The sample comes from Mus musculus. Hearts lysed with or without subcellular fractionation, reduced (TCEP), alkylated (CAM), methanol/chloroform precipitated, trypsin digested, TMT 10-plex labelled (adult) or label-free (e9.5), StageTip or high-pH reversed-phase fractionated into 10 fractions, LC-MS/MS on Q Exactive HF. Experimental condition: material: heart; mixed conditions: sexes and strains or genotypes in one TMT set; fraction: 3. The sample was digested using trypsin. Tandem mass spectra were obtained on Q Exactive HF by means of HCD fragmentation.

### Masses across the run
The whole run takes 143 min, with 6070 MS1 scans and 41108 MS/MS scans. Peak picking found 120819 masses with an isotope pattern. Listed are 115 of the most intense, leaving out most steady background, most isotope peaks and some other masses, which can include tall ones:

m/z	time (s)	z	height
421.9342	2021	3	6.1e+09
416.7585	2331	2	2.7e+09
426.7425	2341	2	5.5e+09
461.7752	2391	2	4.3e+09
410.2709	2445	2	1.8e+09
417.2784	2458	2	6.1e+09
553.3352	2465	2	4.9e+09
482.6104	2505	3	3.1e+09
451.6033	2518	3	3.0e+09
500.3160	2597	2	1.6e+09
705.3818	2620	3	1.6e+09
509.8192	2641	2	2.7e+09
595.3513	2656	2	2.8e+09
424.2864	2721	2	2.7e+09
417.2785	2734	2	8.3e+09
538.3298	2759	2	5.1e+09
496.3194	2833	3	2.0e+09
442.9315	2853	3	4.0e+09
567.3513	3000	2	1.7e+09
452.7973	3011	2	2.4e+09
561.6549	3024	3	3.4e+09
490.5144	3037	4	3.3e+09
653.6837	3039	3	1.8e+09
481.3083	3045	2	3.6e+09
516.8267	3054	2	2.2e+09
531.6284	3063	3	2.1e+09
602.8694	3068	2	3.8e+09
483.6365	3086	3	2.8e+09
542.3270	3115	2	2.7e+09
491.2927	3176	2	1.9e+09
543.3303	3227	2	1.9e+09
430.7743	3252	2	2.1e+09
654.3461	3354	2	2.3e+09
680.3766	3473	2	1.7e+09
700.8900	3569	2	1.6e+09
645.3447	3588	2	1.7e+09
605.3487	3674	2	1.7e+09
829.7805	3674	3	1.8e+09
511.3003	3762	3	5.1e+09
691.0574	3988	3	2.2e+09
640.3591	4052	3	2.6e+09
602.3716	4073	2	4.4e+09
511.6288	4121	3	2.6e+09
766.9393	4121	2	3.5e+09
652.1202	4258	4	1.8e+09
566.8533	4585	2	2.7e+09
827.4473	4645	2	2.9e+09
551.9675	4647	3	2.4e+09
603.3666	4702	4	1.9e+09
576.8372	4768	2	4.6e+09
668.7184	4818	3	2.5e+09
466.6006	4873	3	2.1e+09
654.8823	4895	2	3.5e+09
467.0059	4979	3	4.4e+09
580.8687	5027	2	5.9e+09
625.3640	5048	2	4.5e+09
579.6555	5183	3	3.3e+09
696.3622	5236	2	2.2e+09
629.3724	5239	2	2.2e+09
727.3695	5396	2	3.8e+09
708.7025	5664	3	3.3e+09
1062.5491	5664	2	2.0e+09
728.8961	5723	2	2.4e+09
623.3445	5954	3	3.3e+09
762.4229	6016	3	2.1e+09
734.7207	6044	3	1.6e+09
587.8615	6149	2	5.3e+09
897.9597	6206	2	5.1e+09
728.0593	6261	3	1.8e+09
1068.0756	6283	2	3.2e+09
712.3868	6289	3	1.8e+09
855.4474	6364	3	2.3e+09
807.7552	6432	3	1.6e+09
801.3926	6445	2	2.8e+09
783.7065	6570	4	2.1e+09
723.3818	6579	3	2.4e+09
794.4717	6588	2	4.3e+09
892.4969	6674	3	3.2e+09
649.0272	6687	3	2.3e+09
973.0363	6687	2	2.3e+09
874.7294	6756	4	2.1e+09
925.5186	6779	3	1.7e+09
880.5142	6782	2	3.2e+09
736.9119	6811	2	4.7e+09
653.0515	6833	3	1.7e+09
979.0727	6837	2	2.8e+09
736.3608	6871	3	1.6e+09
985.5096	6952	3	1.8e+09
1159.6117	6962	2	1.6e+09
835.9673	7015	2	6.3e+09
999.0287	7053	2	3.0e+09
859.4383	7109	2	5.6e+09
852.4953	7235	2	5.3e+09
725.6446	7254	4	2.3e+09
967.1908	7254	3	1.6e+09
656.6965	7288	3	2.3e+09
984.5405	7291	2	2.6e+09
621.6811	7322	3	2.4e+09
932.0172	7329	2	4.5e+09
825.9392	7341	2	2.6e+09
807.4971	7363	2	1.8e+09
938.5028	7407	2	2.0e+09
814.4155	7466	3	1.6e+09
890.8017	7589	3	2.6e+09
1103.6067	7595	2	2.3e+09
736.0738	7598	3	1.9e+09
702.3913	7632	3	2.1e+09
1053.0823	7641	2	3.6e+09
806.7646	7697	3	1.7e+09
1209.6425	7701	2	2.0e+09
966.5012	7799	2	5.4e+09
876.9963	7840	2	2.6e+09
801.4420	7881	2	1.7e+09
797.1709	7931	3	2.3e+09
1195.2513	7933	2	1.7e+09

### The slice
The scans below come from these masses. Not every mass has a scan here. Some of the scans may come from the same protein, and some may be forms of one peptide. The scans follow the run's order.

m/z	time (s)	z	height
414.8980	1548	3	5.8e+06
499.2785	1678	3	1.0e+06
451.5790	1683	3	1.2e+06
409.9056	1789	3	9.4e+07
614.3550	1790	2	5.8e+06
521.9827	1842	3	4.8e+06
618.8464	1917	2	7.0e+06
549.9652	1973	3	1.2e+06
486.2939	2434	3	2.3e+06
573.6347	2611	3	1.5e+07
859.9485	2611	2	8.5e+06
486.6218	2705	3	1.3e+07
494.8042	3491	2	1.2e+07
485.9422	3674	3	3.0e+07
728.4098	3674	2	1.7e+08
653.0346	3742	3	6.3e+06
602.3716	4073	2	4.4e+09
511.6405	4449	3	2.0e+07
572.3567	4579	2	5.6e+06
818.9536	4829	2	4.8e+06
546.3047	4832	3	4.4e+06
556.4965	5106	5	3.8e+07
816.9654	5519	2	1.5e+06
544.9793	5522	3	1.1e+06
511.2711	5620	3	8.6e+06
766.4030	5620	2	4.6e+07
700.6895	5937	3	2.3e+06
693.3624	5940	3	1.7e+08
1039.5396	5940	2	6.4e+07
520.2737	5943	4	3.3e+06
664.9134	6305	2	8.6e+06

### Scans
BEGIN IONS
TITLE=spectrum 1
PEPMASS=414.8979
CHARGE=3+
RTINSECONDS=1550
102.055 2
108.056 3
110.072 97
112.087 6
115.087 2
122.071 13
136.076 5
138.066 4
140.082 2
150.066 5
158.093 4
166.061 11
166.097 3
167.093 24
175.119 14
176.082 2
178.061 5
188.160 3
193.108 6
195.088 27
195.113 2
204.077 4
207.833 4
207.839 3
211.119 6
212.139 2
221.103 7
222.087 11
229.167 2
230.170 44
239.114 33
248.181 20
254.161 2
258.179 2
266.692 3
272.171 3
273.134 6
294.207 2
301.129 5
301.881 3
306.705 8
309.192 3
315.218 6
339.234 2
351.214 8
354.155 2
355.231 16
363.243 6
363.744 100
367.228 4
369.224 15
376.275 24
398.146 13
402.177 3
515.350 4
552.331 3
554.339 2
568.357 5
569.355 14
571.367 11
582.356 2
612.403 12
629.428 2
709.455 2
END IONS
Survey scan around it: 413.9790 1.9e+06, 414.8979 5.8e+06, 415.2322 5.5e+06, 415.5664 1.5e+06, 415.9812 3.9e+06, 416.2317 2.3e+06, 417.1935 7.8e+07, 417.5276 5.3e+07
Match: THYDPPRK[+229.1629] [high, 99%]
Protein: Heterogeneous nuclear ribonucleoprotein H (Hnrnph1, O35737) (or a close relative)
Labelled peaks: 110.072 = H immonium, 112.087 = R-NH3 immonium, 136.076 = Y immonium, 195.113 = int PP, 211.119 = a2, 221.103 = b2-H2O, 230.170 = tag ion, 239.114 = b2, 254.161 = int PR, 258.179 = y2-NH3(2+), 266.692 = y2(2+), 273.134 = int HY-CO, 301.129 = int HY, 306.705 = y3-NH3(2+), 315.218 = y3(2+), 351.214 = int PPR, 355.231 = y4-NH3(2+), 363.744 = y4(2+), 376.275 = y1, 402.177 = b3, 515.350 = y2-NH3, 612.403 = y3-NH3, 629.428 = y3, 709.455 = y4-NH3

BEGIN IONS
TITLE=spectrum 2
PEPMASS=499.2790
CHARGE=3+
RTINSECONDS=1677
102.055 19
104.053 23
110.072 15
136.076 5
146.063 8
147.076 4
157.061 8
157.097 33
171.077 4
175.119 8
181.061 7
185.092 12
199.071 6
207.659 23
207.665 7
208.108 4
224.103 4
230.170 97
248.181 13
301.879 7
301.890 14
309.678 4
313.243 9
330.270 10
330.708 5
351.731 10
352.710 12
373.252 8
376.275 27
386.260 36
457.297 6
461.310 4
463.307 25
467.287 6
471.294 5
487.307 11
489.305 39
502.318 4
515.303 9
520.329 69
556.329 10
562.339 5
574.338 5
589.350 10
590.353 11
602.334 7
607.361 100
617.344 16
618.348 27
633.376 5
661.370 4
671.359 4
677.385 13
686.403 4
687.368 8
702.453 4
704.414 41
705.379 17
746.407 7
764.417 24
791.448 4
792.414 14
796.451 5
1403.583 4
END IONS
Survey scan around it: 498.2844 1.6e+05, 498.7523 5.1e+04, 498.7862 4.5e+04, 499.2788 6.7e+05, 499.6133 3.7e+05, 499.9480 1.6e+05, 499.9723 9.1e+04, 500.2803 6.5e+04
Match: MK[+229.1629]ESSPSGSK[+229.1629] [high, 99%]
Protein: MICOS complex subunit Mic19 (Chchd3, Q9CRB9)
Labelled peaks: 102.055 = E immonium, 104.053 = M immonium, 157.097 = int SP-CO, 185.092 = int SP, 230.170 = tag ion, 309.678 = b3(2+), 352.710 = y5(2+), 376.275 = y1, 461.310 = a2, 463.307 = y2, 471.294 = b2-H2O, 487.307 = int K[+229.1629]E, 489.305 = b2, 502.318 = y3-H2O, 520.329 = y3, 556.329 = int K[+229.1629]ES-H2O, 574.338 = int K[+229.1629]ES, 589.350 = y4-H2O, 590.353 = a3, 607.361 = y4, 618.348 = b3, 661.370 = int K[+229.1629]ESS, 677.385 = a4, 686.403 = y5-H2O, 687.368 = b4-H2O, 704.414 = y5, 705.379 = b4, 764.417 = a5, 791.448 = y6, 792.414 = b5

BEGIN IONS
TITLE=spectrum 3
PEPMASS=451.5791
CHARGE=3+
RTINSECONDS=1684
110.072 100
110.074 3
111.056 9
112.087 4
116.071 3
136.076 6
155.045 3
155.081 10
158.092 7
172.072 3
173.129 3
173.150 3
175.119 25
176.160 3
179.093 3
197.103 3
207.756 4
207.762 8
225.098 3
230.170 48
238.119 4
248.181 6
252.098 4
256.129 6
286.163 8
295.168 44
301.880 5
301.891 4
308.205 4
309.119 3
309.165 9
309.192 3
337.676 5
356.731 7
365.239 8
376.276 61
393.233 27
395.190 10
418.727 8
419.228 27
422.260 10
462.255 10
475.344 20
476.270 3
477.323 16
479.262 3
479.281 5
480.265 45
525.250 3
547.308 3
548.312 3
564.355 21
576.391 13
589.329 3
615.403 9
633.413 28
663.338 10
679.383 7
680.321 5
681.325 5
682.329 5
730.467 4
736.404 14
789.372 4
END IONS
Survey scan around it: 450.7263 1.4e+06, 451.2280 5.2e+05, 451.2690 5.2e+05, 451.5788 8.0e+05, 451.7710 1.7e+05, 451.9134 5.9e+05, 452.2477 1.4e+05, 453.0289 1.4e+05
Match: [+229.1629]-YSHGDSTK[+229.1629] [high, 99%]
Protein: Protein phosphatase 1 regulatory subunit 3A (Ppp1r3a, Q99MR9)
Labelled peaks: 110.072 = H immonium, 136.076 = Y immonium, 197.103 = int SH-CO, 225.098 = int SH, 230.170 = tag ion, 309.165 = b3(2+), 337.676 = b4(2+), 365.239 = a1, 376.276 = y1, 393.233 = b1, 395.190 = b5(2+), 462.255 = b2-H2O, 477.323 = y2, 480.265 = b2, 564.355 = y3, 589.329 = a3, 679.383 = y4, 736.404 = y5, 789.372 = b5

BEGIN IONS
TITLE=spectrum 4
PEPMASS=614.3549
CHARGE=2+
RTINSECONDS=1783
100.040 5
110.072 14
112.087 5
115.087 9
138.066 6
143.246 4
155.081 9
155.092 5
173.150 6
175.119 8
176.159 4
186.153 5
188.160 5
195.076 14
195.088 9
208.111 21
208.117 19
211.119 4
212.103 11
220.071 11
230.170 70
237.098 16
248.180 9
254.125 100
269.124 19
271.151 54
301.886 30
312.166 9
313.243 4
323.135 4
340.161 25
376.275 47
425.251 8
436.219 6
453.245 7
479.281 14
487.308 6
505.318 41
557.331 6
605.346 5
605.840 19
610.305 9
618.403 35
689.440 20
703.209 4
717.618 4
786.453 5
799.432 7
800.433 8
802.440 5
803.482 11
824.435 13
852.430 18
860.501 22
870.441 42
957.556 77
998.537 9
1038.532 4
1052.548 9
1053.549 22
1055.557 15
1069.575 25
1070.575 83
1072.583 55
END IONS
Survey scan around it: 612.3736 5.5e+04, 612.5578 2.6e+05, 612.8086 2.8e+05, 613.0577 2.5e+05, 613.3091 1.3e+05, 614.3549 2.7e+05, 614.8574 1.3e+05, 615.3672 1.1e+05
Match: NRPGNALEK[+229.1629] [high, 99%]
Protein: Cytochrome b-c1 complex subunit 1, mitochondrial (Uqcrc1, Q9CZ13)
Labelled peaks: 112.087 = R-NH3 immonium, 155.081 = int PG, 230.170 = tag ion, 254.125 = b2-NH3, 269.124 = int PGN, 271.151 = b2, 340.161 = int PGNA, 376.275 = y1, 453.245 = int PGNAL, 479.281 = y7(2+), 487.308 = y2-H2O, 505.318 = y2, 557.331 = y8(2+), 605.346 = parent-H2O(2+), 605.840 = parent-NH3(2+), 610.305 = b6, 618.403 = y3, 689.440 = y4, 786.453 = y5-NH3, 803.482 = y5, 824.435 = a8, 852.430 = b8, 860.501 = y6, 957.556 = y7

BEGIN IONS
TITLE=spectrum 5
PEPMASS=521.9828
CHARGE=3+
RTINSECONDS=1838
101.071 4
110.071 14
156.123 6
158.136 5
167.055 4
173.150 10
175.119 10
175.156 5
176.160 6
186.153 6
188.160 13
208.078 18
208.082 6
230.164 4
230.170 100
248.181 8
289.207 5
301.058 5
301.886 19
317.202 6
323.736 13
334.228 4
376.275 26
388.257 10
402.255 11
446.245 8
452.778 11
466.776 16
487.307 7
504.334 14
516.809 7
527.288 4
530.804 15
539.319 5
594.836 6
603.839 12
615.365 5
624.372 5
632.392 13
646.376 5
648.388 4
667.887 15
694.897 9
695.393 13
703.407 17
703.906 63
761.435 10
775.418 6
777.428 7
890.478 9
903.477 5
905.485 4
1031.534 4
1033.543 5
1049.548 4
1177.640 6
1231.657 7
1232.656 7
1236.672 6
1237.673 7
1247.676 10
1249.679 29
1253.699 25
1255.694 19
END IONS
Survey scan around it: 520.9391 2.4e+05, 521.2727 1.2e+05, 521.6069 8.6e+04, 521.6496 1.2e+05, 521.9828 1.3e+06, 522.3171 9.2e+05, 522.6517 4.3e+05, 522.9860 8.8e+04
Match: [+229.1629]-SK[+229.1629]EEQQK[+229.1629] [high, 99%]
Protein: Small ribosomal subunit protein uS5m (Mrps5, Q99N87)
Labelled peaks: 101.071 = Q immonium, 230.170 = tag ion, 289.207 = a1, 317.202 = b1, 376.275 = y1, 402.255 = b3(2+), 466.776 = b4(2+), 487.307 = y2-NH3, 504.334 = y2, 530.804 = b5(2+), 594.836 = b6(2+), 615.365 = y3-NH3, 624.372 = y6(2+), 632.392 = y3, 761.435 = y4, 890.478 = y5

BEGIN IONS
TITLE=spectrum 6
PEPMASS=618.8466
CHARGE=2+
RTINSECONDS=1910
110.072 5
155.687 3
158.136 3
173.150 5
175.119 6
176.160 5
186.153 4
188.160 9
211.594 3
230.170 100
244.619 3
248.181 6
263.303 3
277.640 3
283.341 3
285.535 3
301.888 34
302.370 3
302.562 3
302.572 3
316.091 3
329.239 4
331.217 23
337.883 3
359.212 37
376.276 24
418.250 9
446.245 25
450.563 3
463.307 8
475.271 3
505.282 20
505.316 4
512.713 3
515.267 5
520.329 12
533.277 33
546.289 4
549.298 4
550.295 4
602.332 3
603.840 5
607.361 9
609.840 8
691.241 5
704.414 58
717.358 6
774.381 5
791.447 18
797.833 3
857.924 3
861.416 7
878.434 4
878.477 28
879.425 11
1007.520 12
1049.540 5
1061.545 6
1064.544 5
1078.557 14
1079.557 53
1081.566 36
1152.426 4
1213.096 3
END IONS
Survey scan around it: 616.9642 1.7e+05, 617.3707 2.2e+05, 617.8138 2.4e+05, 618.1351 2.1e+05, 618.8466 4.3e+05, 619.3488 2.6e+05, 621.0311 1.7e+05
Compared with scan 2, this peptide measures about 259.14 Da lighter. Shared peaks include that scan's y1, y2, y3, y4, y5 and y6. Moved by the same mass: that scan's b3 to 359.212 (b1 here), b4 to 446.245 (b2 here), b5 to 533.277 (b3 here).
Match: [+229.1629]-ESSPSGSK[+229.1629] [high, 99%]
Protein: MICOS complex subunit Mic19 (Chchd3, Q9CRB9)
Labelled peaks: 230.170 = tag ion, 331.217 = a1, 359.212 = b1, 376.276 = y1, 418.250 = a2, 446.245 = b2, 463.307 = y2, 505.282 = a3, 515.267 = b3-H2O, 520.329 = y3, 533.277 = b3, 607.361 = y4, 609.840 = parent-H2O(2+), 704.414 = y5, 717.358 = b5, 774.381 = b6, 791.447 = y6, 861.416 = b7, 878.477 = y7

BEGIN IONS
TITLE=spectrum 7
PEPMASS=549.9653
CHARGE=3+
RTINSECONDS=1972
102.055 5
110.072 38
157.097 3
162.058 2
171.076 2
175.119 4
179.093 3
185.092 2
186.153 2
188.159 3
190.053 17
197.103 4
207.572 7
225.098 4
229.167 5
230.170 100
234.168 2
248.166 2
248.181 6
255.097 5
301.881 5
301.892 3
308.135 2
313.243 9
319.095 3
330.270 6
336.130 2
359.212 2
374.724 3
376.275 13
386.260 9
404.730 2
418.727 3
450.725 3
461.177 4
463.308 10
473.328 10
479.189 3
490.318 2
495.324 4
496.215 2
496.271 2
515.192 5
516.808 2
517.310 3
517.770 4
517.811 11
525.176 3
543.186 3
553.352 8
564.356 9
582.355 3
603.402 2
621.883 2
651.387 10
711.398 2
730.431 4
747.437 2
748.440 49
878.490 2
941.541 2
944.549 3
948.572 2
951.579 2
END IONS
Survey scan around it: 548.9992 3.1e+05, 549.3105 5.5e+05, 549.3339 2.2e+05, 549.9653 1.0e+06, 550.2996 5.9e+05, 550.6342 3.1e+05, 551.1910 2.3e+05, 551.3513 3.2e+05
Match: [+42.0106]-M[+15.9949]ESHK[+229.1629]PSTSK[+229.1629] [high, 99%]
Protein: Transmembrane protein 126A (Tmem126a, Q9D8Y1)
Labelled peaks: 102.055 = E immonium, 110.072 = H immonium, 162.058 = a1, 190.053 = b1, 230.170 = tag ion, 255.097 = b2-CH4SO, 319.095 = b2, 374.724 = y5(2+), 376.275 = y1, 450.725 = b5(2+), 463.308 = y2, 479.189 = b4-CH4SO, 515.192 = a4, 525.176 = b4-H2O, 543.186 = b4, 553.352 = y6(2+), 564.356 = y3, 582.355 = int SHK[+229.1629], 621.883 = y7(2+), 651.387 = y4, 711.398 = int ESHK[+229.1629], 730.431 = y5-H2O, 748.440 = y5

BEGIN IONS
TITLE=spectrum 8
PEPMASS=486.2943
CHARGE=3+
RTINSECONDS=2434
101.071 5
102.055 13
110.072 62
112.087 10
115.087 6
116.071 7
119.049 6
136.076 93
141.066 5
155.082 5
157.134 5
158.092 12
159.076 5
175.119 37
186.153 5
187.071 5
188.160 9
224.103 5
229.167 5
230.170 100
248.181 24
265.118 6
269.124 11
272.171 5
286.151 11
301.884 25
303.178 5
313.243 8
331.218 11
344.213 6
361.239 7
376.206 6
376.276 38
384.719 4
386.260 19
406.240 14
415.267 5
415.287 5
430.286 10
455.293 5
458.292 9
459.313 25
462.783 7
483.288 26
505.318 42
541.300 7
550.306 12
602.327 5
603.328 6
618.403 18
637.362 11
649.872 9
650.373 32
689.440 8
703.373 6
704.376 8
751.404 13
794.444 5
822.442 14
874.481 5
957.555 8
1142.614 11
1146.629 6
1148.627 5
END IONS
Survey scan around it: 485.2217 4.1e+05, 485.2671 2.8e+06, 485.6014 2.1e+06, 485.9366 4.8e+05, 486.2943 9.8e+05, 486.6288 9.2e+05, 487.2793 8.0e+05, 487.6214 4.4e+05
Against scan 4, this peptide measures about 229.17 Da heavier. Recurring here: that scan's y1, y2, y3, y4 and y7.
Match: [+229.1629]-NRPGNALEK[+229.1629] [high, 99%]
Protein: Cytochrome b-c1 complex subunit 1, mitochondrial (Uqcrc1, Q9CZ13)
Labelled peaks: 102.055 = E immonium, 112.087 = R-NH3 immonium, 230.170 = tag ion, 269.124 = int PGN, 344.213 = b1, 376.206 = b5-NH3(2+), 376.276 = y1, 384.719 = b5(2+), 483.288 = b2-NH3, 505.318 = y2, 541.300 = b8(2+), 618.403 = y3, 637.362 = b4-NH3, 689.440 = y4, 751.404 = b5-NH3, 822.442 = b6-NH3, 957.555 = y7

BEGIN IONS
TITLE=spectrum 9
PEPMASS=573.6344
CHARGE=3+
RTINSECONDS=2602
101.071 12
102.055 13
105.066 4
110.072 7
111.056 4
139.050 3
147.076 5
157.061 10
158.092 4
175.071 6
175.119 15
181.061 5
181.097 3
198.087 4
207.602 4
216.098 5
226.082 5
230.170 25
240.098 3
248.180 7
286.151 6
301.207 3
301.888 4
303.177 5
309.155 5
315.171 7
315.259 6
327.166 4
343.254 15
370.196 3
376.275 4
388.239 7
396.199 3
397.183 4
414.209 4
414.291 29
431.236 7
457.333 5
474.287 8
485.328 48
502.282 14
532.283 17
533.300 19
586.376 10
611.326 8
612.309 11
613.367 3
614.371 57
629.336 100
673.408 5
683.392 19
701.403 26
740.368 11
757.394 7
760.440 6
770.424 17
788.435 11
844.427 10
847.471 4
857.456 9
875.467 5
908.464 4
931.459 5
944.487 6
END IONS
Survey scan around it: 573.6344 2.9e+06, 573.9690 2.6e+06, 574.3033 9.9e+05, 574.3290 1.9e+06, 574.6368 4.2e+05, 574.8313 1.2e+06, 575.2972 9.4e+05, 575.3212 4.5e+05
Match: [+229.1629]-LAAESSSSQPTQQR [high, 99%]
Protein: Dystrobrevin alpha (Dtna, Q9D2N4)
Labelled peaks: 101.071 = Q immonium, 102.055 = E immonium, 147.076 = int SS-CO, 157.061 = int SS-H2O, 158.092 = y1-NH3, 175.071 = int SS, 175.119 = y1, 198.087 = int SQ-H2O, 216.098 = int SQ, 230.170 = tag ion, 286.151 = y2-NH3, 303.177 = y2, 309.155 = int QPT-H2O, 315.171 = y5(2+), 315.259 = a1, 327.166 = int QPT, 343.254 = b1, 370.196 = y6-H2O(2+), 414.209 = y3-NH3, 414.291 = b2, 431.236 = y3, 457.333 = a3, 485.328 = b3, 532.283 = y4, 586.376 = a4, 611.326 = y5-H2O, 612.309 = y5-NH3, 614.371 = b4, 629.336 = y5, 673.408 = a5, 683.392 = b5-H2O, 701.403 = b5, 740.368 = y6-NH3, 757.394 = y6, 760.440 = a6, 770.424 = b6-H2O, 788.435 = b6, 844.427 = y7, 847.471 = a7, 857.456 = b7-H2O, 875.467 = b7, 931.459 = y8, 944.487 = b8-H2O

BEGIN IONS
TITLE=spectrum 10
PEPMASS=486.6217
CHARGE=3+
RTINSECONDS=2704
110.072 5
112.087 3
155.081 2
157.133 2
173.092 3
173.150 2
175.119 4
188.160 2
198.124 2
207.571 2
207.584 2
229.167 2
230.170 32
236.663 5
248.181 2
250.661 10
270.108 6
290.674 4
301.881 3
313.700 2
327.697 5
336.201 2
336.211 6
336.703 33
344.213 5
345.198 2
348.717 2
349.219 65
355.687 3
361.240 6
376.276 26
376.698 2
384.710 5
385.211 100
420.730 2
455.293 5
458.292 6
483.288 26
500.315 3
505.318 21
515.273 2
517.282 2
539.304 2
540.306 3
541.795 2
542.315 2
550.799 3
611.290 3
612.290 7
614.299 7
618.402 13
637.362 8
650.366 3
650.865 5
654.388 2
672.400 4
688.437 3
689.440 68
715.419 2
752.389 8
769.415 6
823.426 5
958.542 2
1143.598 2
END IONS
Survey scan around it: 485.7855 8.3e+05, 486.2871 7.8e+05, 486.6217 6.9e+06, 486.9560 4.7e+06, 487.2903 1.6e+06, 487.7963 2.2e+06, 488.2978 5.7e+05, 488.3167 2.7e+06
Against scan 8, this peptide measures about 0.98 Da heavier. Shared peaks include scan 8's b1, y1, y2, y3 and y4. Moved by the same mass, divided by the ion's charge: scan 8's b5(2+) to 385.211, b8(2+) to 541.795, y7 to 958.542.
Match: [+229.1629]-NRPGN[+0.9840]ALEK[+229.1629] [high, 99%]
Protein: Cytochrome b-c1 complex subunit 1, mitochondrial (Uqcrc1, Q9CZ13)
Labelled peaks: 112.087 = R-NH3 immonium, 155.081 = int PG, 230.170 = tag ion, 250.661 = b2(2+), 270.108 = int PGN[+0.9840], 290.674 = b3-NH3(2+), 327.697 = b4(2+), 344.213 = b1, 376.276 = y1, 376.698 = b5-NH3(2+), 385.211 = b5(2+), 420.730 = b6(2+), 483.288 = b2-NH3, 500.315 = b2, 505.318 = y2, 541.795 = b8(2+), 618.402 = y3, 637.362 = b4-NH3, 654.388 = b4, 689.440 = y4, 752.389 = b5-NH3, 769.415 = b5, 823.426 = b6-NH3, 958.542 = y7

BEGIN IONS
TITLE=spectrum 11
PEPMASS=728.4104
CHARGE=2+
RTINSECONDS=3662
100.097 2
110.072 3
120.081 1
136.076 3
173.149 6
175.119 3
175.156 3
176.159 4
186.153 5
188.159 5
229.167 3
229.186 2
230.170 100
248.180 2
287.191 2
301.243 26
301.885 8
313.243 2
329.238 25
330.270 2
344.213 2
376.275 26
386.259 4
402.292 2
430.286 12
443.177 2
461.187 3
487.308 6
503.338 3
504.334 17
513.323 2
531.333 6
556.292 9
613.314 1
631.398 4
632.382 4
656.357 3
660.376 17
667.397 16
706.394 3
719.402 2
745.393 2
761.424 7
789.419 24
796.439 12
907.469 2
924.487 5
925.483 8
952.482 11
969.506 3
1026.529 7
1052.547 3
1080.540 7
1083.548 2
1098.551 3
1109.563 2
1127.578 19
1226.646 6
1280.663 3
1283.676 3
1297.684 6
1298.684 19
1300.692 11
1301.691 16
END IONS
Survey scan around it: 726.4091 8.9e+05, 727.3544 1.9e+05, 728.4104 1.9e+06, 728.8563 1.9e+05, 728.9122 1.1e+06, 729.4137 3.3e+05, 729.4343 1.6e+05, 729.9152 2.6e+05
Match: [+229.1629]-VTTEEYQK[+229.1629] [high, 99%]
Protein: MICOS complex subunit Mic19 (Chchd3, Q9CRB9)
Labelled peaks: 136.076 = Y immonium, 230.170 = tag ion, 301.243 = a1, 329.238 = b1, 376.275 = y1, 402.292 = a2, 430.286 = b2, 461.187 = int TTEE, 487.308 = y2-NH3, 503.338 = a3, 504.334 = y2, 513.323 = b3-H2O, 531.333 = b3, 632.382 = a4, 660.376 = b4, 667.397 = y3, 719.402 = parent-H2O(2+), 761.424 = a5, 789.419 = b5, 796.439 = y4, 907.469 = y5-H2O, 924.487 = a6, 925.483 = y5, 952.482 = b6, 1026.529 = y6, 1052.547 = a7, 1080.540 = b7, 1109.563 = y7-H2O, 1127.578 = y7

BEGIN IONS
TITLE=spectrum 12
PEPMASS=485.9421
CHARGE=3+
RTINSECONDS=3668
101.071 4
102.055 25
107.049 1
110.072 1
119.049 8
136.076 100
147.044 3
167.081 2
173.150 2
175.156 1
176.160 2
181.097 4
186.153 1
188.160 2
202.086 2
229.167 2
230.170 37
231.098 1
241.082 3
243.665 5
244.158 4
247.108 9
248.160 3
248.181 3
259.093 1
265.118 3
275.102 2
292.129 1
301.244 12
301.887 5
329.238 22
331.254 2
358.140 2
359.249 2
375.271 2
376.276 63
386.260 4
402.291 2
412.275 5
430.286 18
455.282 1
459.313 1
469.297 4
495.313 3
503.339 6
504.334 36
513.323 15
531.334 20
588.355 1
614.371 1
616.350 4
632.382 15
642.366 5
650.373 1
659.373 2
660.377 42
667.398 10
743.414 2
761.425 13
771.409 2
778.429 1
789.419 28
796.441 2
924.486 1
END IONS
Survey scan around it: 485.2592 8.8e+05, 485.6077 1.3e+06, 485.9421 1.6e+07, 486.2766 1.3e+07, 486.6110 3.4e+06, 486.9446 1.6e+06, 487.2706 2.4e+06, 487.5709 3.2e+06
The same neutral mass as scan 11, in a different charge state and at about the same time. The peaks in common include that scan's b2, b3, b4, b5, y1, y2, y3 and y4.
Match: [+229.1629]-VTTEEYQK[+229.1629] [high, 99%]
Protein: MICOS complex subunit Mic19 (Chchd3, Q9CRB9)
Labelled peaks: 101.071 = Q immonium, 102.055 = E immonium, 136.076 = Y immonium, 230.170 = tag ion, 231.098 = int TE, 241.082 = int EE-H2O, 244.158 = y2-NH3(2+), 259.093 = int EE, 292.129 = int YQ, 301.244 = a1, 329.238 = b1, 359.249 = y1-NH3, 376.276 = y1, 402.291 = a2, 412.275 = b2-H2O, 430.286 = b2, 503.339 = a3, 504.334 = y2, 513.323 = b3-H2O, 531.334 = b3, 632.382 = a4, 642.366 = b4-H2O, 650.373 = y3-NH3, 660.377 = b4, 667.398 = y3, 761.425 = a5, 771.409 = b5-H2O, 778.429 = y4-H2O, 789.419 = b5, 796.441 = y4

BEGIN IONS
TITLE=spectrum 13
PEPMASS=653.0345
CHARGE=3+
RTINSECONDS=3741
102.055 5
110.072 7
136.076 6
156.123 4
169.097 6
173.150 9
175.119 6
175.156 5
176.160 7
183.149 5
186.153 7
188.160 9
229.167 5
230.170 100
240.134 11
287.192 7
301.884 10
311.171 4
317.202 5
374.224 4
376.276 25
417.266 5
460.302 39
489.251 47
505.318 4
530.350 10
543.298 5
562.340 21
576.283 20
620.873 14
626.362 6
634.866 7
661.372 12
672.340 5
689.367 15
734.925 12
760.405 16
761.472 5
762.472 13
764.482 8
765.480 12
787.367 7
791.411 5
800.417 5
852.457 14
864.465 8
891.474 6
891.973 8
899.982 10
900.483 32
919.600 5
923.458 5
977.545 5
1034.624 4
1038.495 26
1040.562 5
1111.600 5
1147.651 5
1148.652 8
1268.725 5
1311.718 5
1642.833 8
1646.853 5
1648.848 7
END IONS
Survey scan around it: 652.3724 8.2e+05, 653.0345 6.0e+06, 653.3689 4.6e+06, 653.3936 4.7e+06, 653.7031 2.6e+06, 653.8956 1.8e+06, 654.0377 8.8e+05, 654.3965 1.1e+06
Match: [+229.1629]-GSDSIAYDK[+229.1629]GEK[+229.1629] [high, 99%]
Protein: Alpha-adducin (Add1, Q9QYC0)
Labelled peaks: 102.055 = E immonium, 136.076 = Y immonium, 230.170 = tag ion, 287.192 = b1, 374.224 = b2, 376.276 = y1, 460.302 = y4(2+), 489.251 = b3, 505.318 = y2, 562.340 = y3, 576.283 = b4, 634.866 = y7(2+), 661.372 = a5, 689.367 = b5, 734.925 = y9(2+), 760.405 = b6, 791.411 = b11(2+), 919.600 = y4, 1034.624 = y5, 1038.495 = b8, 1268.725 = y7

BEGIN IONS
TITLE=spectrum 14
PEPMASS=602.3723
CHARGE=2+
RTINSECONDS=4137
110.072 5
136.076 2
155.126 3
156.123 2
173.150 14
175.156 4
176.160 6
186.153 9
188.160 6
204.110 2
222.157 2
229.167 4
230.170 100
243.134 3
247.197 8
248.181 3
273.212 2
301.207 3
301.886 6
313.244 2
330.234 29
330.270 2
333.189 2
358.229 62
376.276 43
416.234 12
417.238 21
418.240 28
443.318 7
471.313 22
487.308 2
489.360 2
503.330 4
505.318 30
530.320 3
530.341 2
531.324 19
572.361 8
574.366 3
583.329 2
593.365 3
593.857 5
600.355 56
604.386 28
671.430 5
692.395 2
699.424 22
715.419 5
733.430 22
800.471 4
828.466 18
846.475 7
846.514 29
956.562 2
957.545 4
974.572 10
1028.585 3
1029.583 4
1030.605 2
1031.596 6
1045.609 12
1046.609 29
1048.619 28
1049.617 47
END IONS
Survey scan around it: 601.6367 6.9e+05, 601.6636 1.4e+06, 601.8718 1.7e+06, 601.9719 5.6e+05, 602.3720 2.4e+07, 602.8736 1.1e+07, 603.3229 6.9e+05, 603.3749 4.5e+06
Match: [+229.1629]-ELGAVEK[+229.1629] [low, 60%]; or something unlisted [low, 40%]
Protein: Nucleoporin NUP188 (Nup188, Q6ZQH8), if the peptide is right
Labelled peaks: 230.170 = tag ion, 376.276 = y1, 487.308 = y2-H2O, 505.318 = y2, 572.361 = a4, 593.365 = parent-H2O(2+), 593.857 = parent-NH3(2+), 600.355 = b4, 604.386 = y3, 671.430 = a5, 699.424 = b5, 715.419 = y5-NH3, 800.471 = a6, 828.466 = b6

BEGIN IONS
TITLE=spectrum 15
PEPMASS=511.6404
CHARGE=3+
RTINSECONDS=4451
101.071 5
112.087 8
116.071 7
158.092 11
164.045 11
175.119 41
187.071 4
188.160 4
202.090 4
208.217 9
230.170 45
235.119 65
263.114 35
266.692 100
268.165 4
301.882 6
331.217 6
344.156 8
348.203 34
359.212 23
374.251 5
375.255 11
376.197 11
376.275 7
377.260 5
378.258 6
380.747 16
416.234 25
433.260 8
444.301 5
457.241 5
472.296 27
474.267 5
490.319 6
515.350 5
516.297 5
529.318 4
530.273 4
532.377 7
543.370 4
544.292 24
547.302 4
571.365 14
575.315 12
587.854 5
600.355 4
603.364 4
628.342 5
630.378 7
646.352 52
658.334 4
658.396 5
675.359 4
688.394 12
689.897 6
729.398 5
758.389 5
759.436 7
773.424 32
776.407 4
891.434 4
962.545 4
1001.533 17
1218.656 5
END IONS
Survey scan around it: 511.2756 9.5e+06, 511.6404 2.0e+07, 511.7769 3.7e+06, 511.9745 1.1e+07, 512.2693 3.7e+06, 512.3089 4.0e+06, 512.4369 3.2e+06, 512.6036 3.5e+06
Match: [+229.1629]-ELVSDLDK[+229.1629]R [high, 99%]
Protein: Serine protease inhibitor A3N (Serpina3n, Q91WP6)
Labelled peaks: 112.087 = R-NH3 immonium, 158.092 = y1-NH3, 175.119 = y1, 230.170 = tag ion, 266.692 = y2(2+), 331.217 = a1, 359.212 = b1, 380.747 = y4(2+), 444.301 = a2, 472.296 = b2, 515.350 = y2-NH3, 532.377 = y2, 543.370 = a3, 571.365 = b3, 587.854 = y8(2+), 630.378 = y3-NH3, 658.396 = b4, 773.424 = b5, 962.545 = y6, 1001.533 = b7

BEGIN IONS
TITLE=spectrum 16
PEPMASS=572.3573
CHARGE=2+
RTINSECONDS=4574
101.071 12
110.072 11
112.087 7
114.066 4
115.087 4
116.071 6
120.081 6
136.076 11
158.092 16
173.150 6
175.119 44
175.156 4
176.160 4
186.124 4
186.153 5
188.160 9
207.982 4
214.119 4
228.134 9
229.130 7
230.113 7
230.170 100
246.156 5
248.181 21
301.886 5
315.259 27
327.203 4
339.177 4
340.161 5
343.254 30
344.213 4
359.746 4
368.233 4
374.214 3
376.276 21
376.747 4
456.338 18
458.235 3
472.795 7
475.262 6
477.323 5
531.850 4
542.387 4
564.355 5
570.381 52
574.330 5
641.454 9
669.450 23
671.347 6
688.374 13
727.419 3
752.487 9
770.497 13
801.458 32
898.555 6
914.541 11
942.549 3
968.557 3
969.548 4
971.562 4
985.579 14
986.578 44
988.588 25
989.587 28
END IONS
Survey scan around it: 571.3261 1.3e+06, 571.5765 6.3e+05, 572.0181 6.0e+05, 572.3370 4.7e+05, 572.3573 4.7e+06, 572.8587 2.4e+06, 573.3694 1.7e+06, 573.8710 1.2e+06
Match: [+229.1629]-ILNVTQAR [high, 99%]
Protein: Transmembrane protein 126A (Tmem126a, Q9D8Y1)
Labelled peaks: 101.071 = Q immonium, 112.087 = R-NH3 immonium, 158.092 = y1-NH3, 175.119 = y1, 186.124 = int NV-CO, 214.119 = int NV, 228.134 = int LN, 229.130 = y2-NH3, 230.113 = int TQ, 230.170 = tag ion, 246.156 = y2, 315.259 = a1, 327.203 = int LNV, 343.254 = b1, 374.214 = y3, 456.338 = b2, 458.235 = y4-NH3, 475.262 = y4, 542.387 = a3, 570.381 = b3, 574.330 = y5, 641.454 = a4, 669.450 = b4, 671.347 = y6-NH3, 688.374 = y6, 752.487 = b5-H2O, 770.497 = b5, 801.458 = y7, 898.555 = b6

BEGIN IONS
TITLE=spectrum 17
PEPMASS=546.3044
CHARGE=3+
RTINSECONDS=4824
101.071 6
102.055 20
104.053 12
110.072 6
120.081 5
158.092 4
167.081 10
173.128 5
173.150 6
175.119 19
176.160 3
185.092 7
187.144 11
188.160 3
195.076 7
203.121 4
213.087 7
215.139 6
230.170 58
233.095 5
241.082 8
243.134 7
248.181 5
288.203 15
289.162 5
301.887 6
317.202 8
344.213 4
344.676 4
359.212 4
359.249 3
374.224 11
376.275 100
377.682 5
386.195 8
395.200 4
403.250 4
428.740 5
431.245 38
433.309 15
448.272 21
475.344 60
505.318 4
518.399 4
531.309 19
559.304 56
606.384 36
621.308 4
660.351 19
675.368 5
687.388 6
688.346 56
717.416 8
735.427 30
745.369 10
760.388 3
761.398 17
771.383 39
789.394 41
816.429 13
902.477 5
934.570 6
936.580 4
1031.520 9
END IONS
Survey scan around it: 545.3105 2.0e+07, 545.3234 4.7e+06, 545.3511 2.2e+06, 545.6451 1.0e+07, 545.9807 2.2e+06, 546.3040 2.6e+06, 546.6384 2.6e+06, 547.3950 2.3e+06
Match: [+229.1629]-SGGQETIEMVK[+229.1629] [high, 99%]
Protein: Desmocollin-2 (Dsc2, P55292)
Labelled peaks: 101.071 = Q immonium, 102.055 = E immonium, 104.053 = M immonium, 187.144 = int TI-CO, 215.139 = int TI, 230.170 = tag ion, 243.134 = int IE, 317.202 = b1, 359.212 = y4-H2O(2+), 359.249 = y1-NH3, 374.224 = b2, 376.275 = y1, 403.250 = a3, 431.245 = b3, 475.344 = y2, 531.309 = a4, 559.304 = b4, 606.384 = y3, 660.351 = a5, 688.346 = b5, 717.416 = y4-H2O, 735.427 = y4, 761.398 = a6, 771.383 = b6-H2O, 789.394 = b6, 902.477 = b7, 1031.520 = b8

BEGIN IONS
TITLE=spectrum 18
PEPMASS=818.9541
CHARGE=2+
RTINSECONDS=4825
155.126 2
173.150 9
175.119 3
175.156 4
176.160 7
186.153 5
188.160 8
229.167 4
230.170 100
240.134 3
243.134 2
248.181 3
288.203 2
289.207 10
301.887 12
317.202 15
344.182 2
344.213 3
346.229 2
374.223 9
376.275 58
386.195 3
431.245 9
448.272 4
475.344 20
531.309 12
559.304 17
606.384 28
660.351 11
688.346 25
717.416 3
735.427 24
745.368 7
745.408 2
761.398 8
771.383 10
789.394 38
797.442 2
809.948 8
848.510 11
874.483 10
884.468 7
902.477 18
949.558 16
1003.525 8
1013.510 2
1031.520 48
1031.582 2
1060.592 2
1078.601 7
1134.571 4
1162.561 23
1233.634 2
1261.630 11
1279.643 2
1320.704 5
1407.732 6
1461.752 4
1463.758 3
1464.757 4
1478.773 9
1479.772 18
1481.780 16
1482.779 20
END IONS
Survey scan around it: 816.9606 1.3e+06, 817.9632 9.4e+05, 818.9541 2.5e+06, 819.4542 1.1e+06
The same neutral mass as scan 17, at another charge and at about the same time. The peaks in common include that scan's b5, b6, b7, b8, y1, y2, y3 and y4.
Match: [+229.1629]-SGGQETIEMVK[+229.1629] [high, 99%]
Protein: Desmocollin-2 (Dsc2, P55292)
Labelled peaks: 230.170 = tag ion, 243.134 = int IE, 289.207 = a1, 317.202 = b1, 344.182 = int ETI, 346.229 = a2, 374.223 = b2, 376.275 = y1, 431.245 = b3, 475.344 = y2, 531.309 = a4, 559.304 = b4, 606.384 = y3, 660.351 = a5, 688.346 = b5, 717.416 = y4-H2O, 735.427 = y4, 761.398 = a6, 771.383 = b6-H2O, 789.394 = b6, 809.948 = parent-H2O(2+), 848.510 = y5, 874.483 = a7, 884.468 = b7-H2O, 902.477 = b7, 949.558 = y6, 1003.525 = a8, 1013.510 = b8-H2O, 1031.520 = b8, 1060.592 = y7-H2O, 1078.601 = y7, 1134.571 = a9, 1162.561 = b9, 1233.634 = a10, 1261.630 = b10, 1320.704 = y10

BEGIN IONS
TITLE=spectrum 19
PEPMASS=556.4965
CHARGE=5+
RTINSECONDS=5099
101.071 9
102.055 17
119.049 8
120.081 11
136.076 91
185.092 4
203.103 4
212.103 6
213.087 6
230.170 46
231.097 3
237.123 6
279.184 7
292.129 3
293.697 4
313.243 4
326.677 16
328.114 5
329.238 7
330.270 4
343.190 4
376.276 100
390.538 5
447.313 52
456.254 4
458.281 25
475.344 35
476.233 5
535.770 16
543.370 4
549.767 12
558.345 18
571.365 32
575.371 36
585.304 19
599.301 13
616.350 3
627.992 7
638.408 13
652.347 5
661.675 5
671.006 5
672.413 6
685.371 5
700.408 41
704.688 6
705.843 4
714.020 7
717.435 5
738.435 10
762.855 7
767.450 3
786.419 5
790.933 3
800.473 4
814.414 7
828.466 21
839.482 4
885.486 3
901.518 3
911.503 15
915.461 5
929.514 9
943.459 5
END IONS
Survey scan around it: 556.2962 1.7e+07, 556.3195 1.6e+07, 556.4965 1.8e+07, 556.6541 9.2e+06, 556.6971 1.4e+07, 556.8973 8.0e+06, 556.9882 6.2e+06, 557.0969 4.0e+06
Match: no peptide assigned

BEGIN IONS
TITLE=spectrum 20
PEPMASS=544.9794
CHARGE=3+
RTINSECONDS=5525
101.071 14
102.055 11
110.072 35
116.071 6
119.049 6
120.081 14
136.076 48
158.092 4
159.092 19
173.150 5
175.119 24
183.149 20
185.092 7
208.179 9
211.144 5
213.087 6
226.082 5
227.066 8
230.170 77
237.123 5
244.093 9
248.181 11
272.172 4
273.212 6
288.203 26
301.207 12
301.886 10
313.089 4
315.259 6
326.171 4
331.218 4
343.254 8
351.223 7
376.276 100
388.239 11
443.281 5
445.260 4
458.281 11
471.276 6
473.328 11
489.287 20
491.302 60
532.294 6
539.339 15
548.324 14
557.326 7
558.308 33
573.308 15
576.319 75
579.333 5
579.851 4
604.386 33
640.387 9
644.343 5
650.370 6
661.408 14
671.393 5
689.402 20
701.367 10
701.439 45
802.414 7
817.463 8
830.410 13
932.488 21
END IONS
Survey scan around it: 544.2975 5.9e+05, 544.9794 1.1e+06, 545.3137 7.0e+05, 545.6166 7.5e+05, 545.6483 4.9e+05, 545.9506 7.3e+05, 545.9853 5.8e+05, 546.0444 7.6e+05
Match: [+229.1629]-ASTSLQDPLDK[+229.1629] [high, 99%]
Protein: Double-stranded RNA-binding protein Staufen homolog 2 (Stau2, Q8CJ67)
Labelled peaks: 101.071 = Q immonium, 183.149 = int PL-CO, 185.092 = int DP-CO, 211.144 = int PL, 213.087 = int DP, 230.170 = tag ion, 244.093 = int QD, 273.212 = a1, 301.207 = b1, 326.171 = int DPL, 351.223 = y4(2+), 376.276 = y1, 388.239 = b2, 471.276 = b3-H2O, 489.287 = b3, 491.302 = y2, 548.324 = a4, 558.308 = b4-H2O, 576.319 = b4, 604.386 = y3, 661.408 = a5, 671.393 = b5-H2O, 689.402 = b5, 701.439 = y4, 817.463 = b6, 932.488 = b7

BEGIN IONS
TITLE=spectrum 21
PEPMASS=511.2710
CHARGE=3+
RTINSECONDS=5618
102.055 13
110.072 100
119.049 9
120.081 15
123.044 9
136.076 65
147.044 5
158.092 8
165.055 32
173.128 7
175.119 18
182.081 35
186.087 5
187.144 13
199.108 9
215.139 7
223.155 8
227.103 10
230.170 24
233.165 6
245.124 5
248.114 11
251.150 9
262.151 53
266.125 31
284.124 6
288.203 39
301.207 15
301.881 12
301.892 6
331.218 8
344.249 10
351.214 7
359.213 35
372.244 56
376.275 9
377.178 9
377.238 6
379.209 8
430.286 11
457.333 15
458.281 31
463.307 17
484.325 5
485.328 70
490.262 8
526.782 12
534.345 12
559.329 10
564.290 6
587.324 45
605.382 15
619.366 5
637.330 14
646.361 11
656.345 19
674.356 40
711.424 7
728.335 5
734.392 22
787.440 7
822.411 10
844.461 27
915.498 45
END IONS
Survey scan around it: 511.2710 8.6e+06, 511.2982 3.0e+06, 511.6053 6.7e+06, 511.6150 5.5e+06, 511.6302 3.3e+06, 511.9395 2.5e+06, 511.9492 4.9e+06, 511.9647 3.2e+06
Match: [+229.1629]-EVESIGAHLNAY [high, 99%]
Protein: Cytochrome b-c1 complex subunit 1, mitochondrial (Uqcrc1, Q9CZ13)
Labelled peaks: 102.055 = E immonium, 110.072 = H immonium, 136.076 = Y immonium, 158.092 = int NA-CO, 182.081 = y1, 186.087 = int NA, 223.155 = int HL-CO, 230.170 = tag ion, 251.150 = int HL, 266.125 = int GAH, 331.218 = a1, 359.213 = b1, 379.209 = int IGAH, 430.286 = a2, 458.281 = b2, 526.782 = b8(2+), 559.329 = a3, 587.324 = b3, 646.361 = a4, 656.345 = b4-H2O, 674.356 = b4, 728.335 = y7-NH3, 787.440 = b5, 844.461 = b6, 915.498 = b7

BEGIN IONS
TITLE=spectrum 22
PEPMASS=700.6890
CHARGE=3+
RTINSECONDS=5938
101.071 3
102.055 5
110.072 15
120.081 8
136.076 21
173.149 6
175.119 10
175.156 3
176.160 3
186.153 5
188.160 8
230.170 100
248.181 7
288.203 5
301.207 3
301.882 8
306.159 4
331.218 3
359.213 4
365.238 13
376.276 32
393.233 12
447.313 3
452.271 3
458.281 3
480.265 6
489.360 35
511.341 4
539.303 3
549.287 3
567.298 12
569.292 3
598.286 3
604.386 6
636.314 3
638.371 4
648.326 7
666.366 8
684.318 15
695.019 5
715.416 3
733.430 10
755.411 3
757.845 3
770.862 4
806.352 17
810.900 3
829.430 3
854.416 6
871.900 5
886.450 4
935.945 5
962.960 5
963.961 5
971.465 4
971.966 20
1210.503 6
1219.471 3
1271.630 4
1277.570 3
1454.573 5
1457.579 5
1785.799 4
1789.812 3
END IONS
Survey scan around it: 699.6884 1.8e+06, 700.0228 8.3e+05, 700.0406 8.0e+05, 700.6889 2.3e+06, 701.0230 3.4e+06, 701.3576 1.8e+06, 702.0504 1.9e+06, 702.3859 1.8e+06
Match: [+229.1629]-YSSVYGASVSDEDLK[+229.1629], carrying a sodium ion in place of a proton (+21.982 Da) at an undetermined site [fairly high, 90%]
Protein: MICOS complex subunit Mic19 (Chchd3, Q9CRB9)
Labelled peaks: 102.055 = E immonium, 136.076 = Y immonium, 230.170 = tag ion, 365.238 = a1, 376.276 = y1, 393.233 = b1, 452.271 = a2, 480.265 = b2, 489.360 = y2, 539.303 = a3, 549.287 = b3-H2O, 567.298 = b3, 604.386 = y3, 636.314 = y10(2+), 638.371 = a4, 666.366 = b4, 695.019 = parent-NH3(3+), 715.416 = y4-H2O, 733.430 = y4, 810.900 = y13(2+), 829.430 = b5, 854.416 = y14(2+), 886.450 = b6, 1271.630 = y10

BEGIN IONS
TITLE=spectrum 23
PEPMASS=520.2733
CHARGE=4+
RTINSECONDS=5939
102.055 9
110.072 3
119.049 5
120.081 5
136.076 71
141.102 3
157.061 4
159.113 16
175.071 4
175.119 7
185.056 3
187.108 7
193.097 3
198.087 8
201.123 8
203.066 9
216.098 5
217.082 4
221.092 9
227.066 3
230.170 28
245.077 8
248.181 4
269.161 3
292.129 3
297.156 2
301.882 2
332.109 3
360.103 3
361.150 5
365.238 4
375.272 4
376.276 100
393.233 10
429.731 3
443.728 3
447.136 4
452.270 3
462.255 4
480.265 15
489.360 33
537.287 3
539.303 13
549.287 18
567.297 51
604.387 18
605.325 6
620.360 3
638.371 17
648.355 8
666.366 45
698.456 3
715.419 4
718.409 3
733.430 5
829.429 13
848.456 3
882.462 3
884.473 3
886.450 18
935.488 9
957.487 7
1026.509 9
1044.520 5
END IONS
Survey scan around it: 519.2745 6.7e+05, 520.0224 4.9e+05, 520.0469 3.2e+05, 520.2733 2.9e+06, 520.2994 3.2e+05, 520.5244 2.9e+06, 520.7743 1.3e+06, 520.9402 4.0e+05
Relative to scan 22, this peptide measures about 21.98 Da lighter. Recurring here: scan 22's b3, b4, b5, b6, y1, y2, y3 and y4.
Match: [+229.1629]-YSSVYGASVSDEDLK[+229.1629] [high, 99%]
Protein: MICOS complex subunit Mic19 (Chchd3, Q9CRB9)
Labelled peaks: 102.055 = E immonium, 136.076 = Y immonium, 157.061 = int SS-H2O, 159.113 = int SV-CO, 175.071 = int SS, 185.056 = int SD-H2O, 187.108 = int SV, 193.097 = int YG-CO, 198.087 = int GAS-H2O, 203.066 = int SD, 216.098 = int GAS, 217.082 = int DE-CO, 221.092 = int YG, 227.066 = int DE-H2O, 230.170 = tag ion, 245.077 = int DE, 292.129 = int YGA, 332.109 = int SDE, 360.103 = int DED, 365.238 = a1, 376.276 = y1, 393.233 = b1, 447.136 = int SDED, 452.270 = a2, 462.255 = b2-H2O, 480.265 = b2, 489.360 = y2, 539.303 = a3, 549.287 = b3-H2O, 567.297 = b3, 604.387 = y3, 638.371 = a4, 648.355 = b4-H2O, 666.366 = b4, 715.419 = y4-H2O, 733.430 = y4, 829.429 = b5, 848.456 = y5, 886.450 = b6, 935.488 = y6, 957.487 = b7, 1026.509 = b8-H2O, 1044.520 = b8

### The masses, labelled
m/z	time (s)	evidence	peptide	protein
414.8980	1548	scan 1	THYDPPRK[+229.1629]	Hnrnph1 (or a close relative)
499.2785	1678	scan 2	MK[+229.1629]ESSPSGSK[+229.1629]	Chchd3
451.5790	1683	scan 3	[+229.1629]-YSHGDSTK[+229.1629]	Ppp1r3a
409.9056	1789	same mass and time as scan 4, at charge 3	NRPGNALEK[+229.1629]	Uqcrc1
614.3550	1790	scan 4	NRPGNALEK[+229.1629]	Uqcrc1
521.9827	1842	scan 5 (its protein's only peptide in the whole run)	[+229.1629]-SK[+229.1629]EEQQK[+229.1629]	Mrps5 (rests on one peptide)
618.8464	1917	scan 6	[+229.1629]-ESSPSGSK[+229.1629]	Chchd3
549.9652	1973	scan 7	[+42.0106]-M[+15.9949]ESHK[+229.1629]PSTSK[+229.1629]	Tmem126a
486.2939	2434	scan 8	[+229.1629]-NRPGNALEK[+229.1629]	Uqcrc1
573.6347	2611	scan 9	[+229.1629]-LAAESSSSQPTQQR	Dtna
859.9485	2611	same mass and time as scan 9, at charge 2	[+229.1629]-LAAESSSSQPTQQR	Dtna
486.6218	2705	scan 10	[+229.1629]-NRPGN[+0.9840]ALEK[+229.1629]	Uqcrc1
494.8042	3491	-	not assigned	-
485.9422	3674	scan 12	[+229.1629]-VTTEEYQK[+229.1629]	Chchd3
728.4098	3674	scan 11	[+229.1629]-VTTEEYQK[+229.1629]	Chchd3
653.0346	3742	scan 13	[+229.1629]-GSDSIAYDK[+229.1629]GEK[+229.1629]	Add1
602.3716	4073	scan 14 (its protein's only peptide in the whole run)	[+229.1629]-ELGAVEK[+229.1629] (uncertain)	Nup188, if the peptide is right (rests on one peptide)
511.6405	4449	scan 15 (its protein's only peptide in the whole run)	[+229.1629]-ELVSDLDK[+229.1629]R	Serpina3n (rests on one peptide)
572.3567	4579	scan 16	[+229.1629]-ILNVTQAR	Tmem126a
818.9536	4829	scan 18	[+229.1629]-SGGQETIEMVK[+229.1629]	Dsc2
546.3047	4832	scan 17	[+229.1629]-SGGQETIEMVK[+229.1629]	Dsc2
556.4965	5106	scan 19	not assigned	-
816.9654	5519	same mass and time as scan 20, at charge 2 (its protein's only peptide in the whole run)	[+229.1629]-ASTSLQDPLDK[+229.1629]	Stau2 (rests on one peptide)
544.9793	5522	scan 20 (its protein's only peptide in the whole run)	[+229.1629]-ASTSLQDPLDK[+229.1629]	Stau2 (rests on one peptide)
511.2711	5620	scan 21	[+229.1629]-EVESIGAHLNAY	Uqcrc1
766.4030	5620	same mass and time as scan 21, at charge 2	[+229.1629]-EVESIGAHLNAY	Uqcrc1
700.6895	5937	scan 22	[+229.1629]-YSSVYGASVSDEDLK[+229.1629] with a sodium ion in place of a proton (+21.982 Da) (unlocalised)	Chchd3
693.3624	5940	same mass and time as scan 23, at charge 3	[+229.1629]-YSSVYGASVSDEDLK[+229.1629]	Chchd3
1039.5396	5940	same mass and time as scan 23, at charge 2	[+229.1629]-YSSVYGASVSDEDLK[+229.1629]	Chchd3
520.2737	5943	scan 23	[+229.1629]-YSSVYGASVSDEDLK[+229.1629]	Chchd3
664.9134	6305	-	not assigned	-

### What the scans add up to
- Scans 2, 6, 11, 12, 22 and 23: 4 peptides of MICOS complex subunit Mic19 (Chchd3, Q9CRB9). These scans cover residues 36-45, 49-63 and 158-165 of its 227 residues.
- Scans 4, 8, 10 and 21: 2 peptides of Cytochrome b-c1 complex subunit 1, mitochondrial (Uqcrc1, Q9CZ13). These scans cover residues 103-123 of its 480 residues.
- Scans 7 and 16: 2 peptides of Transmembrane protein 126A (Tmem126a, Q9D8Y1). These scans cover residues 1-10 and 58-65 of its 196 residues.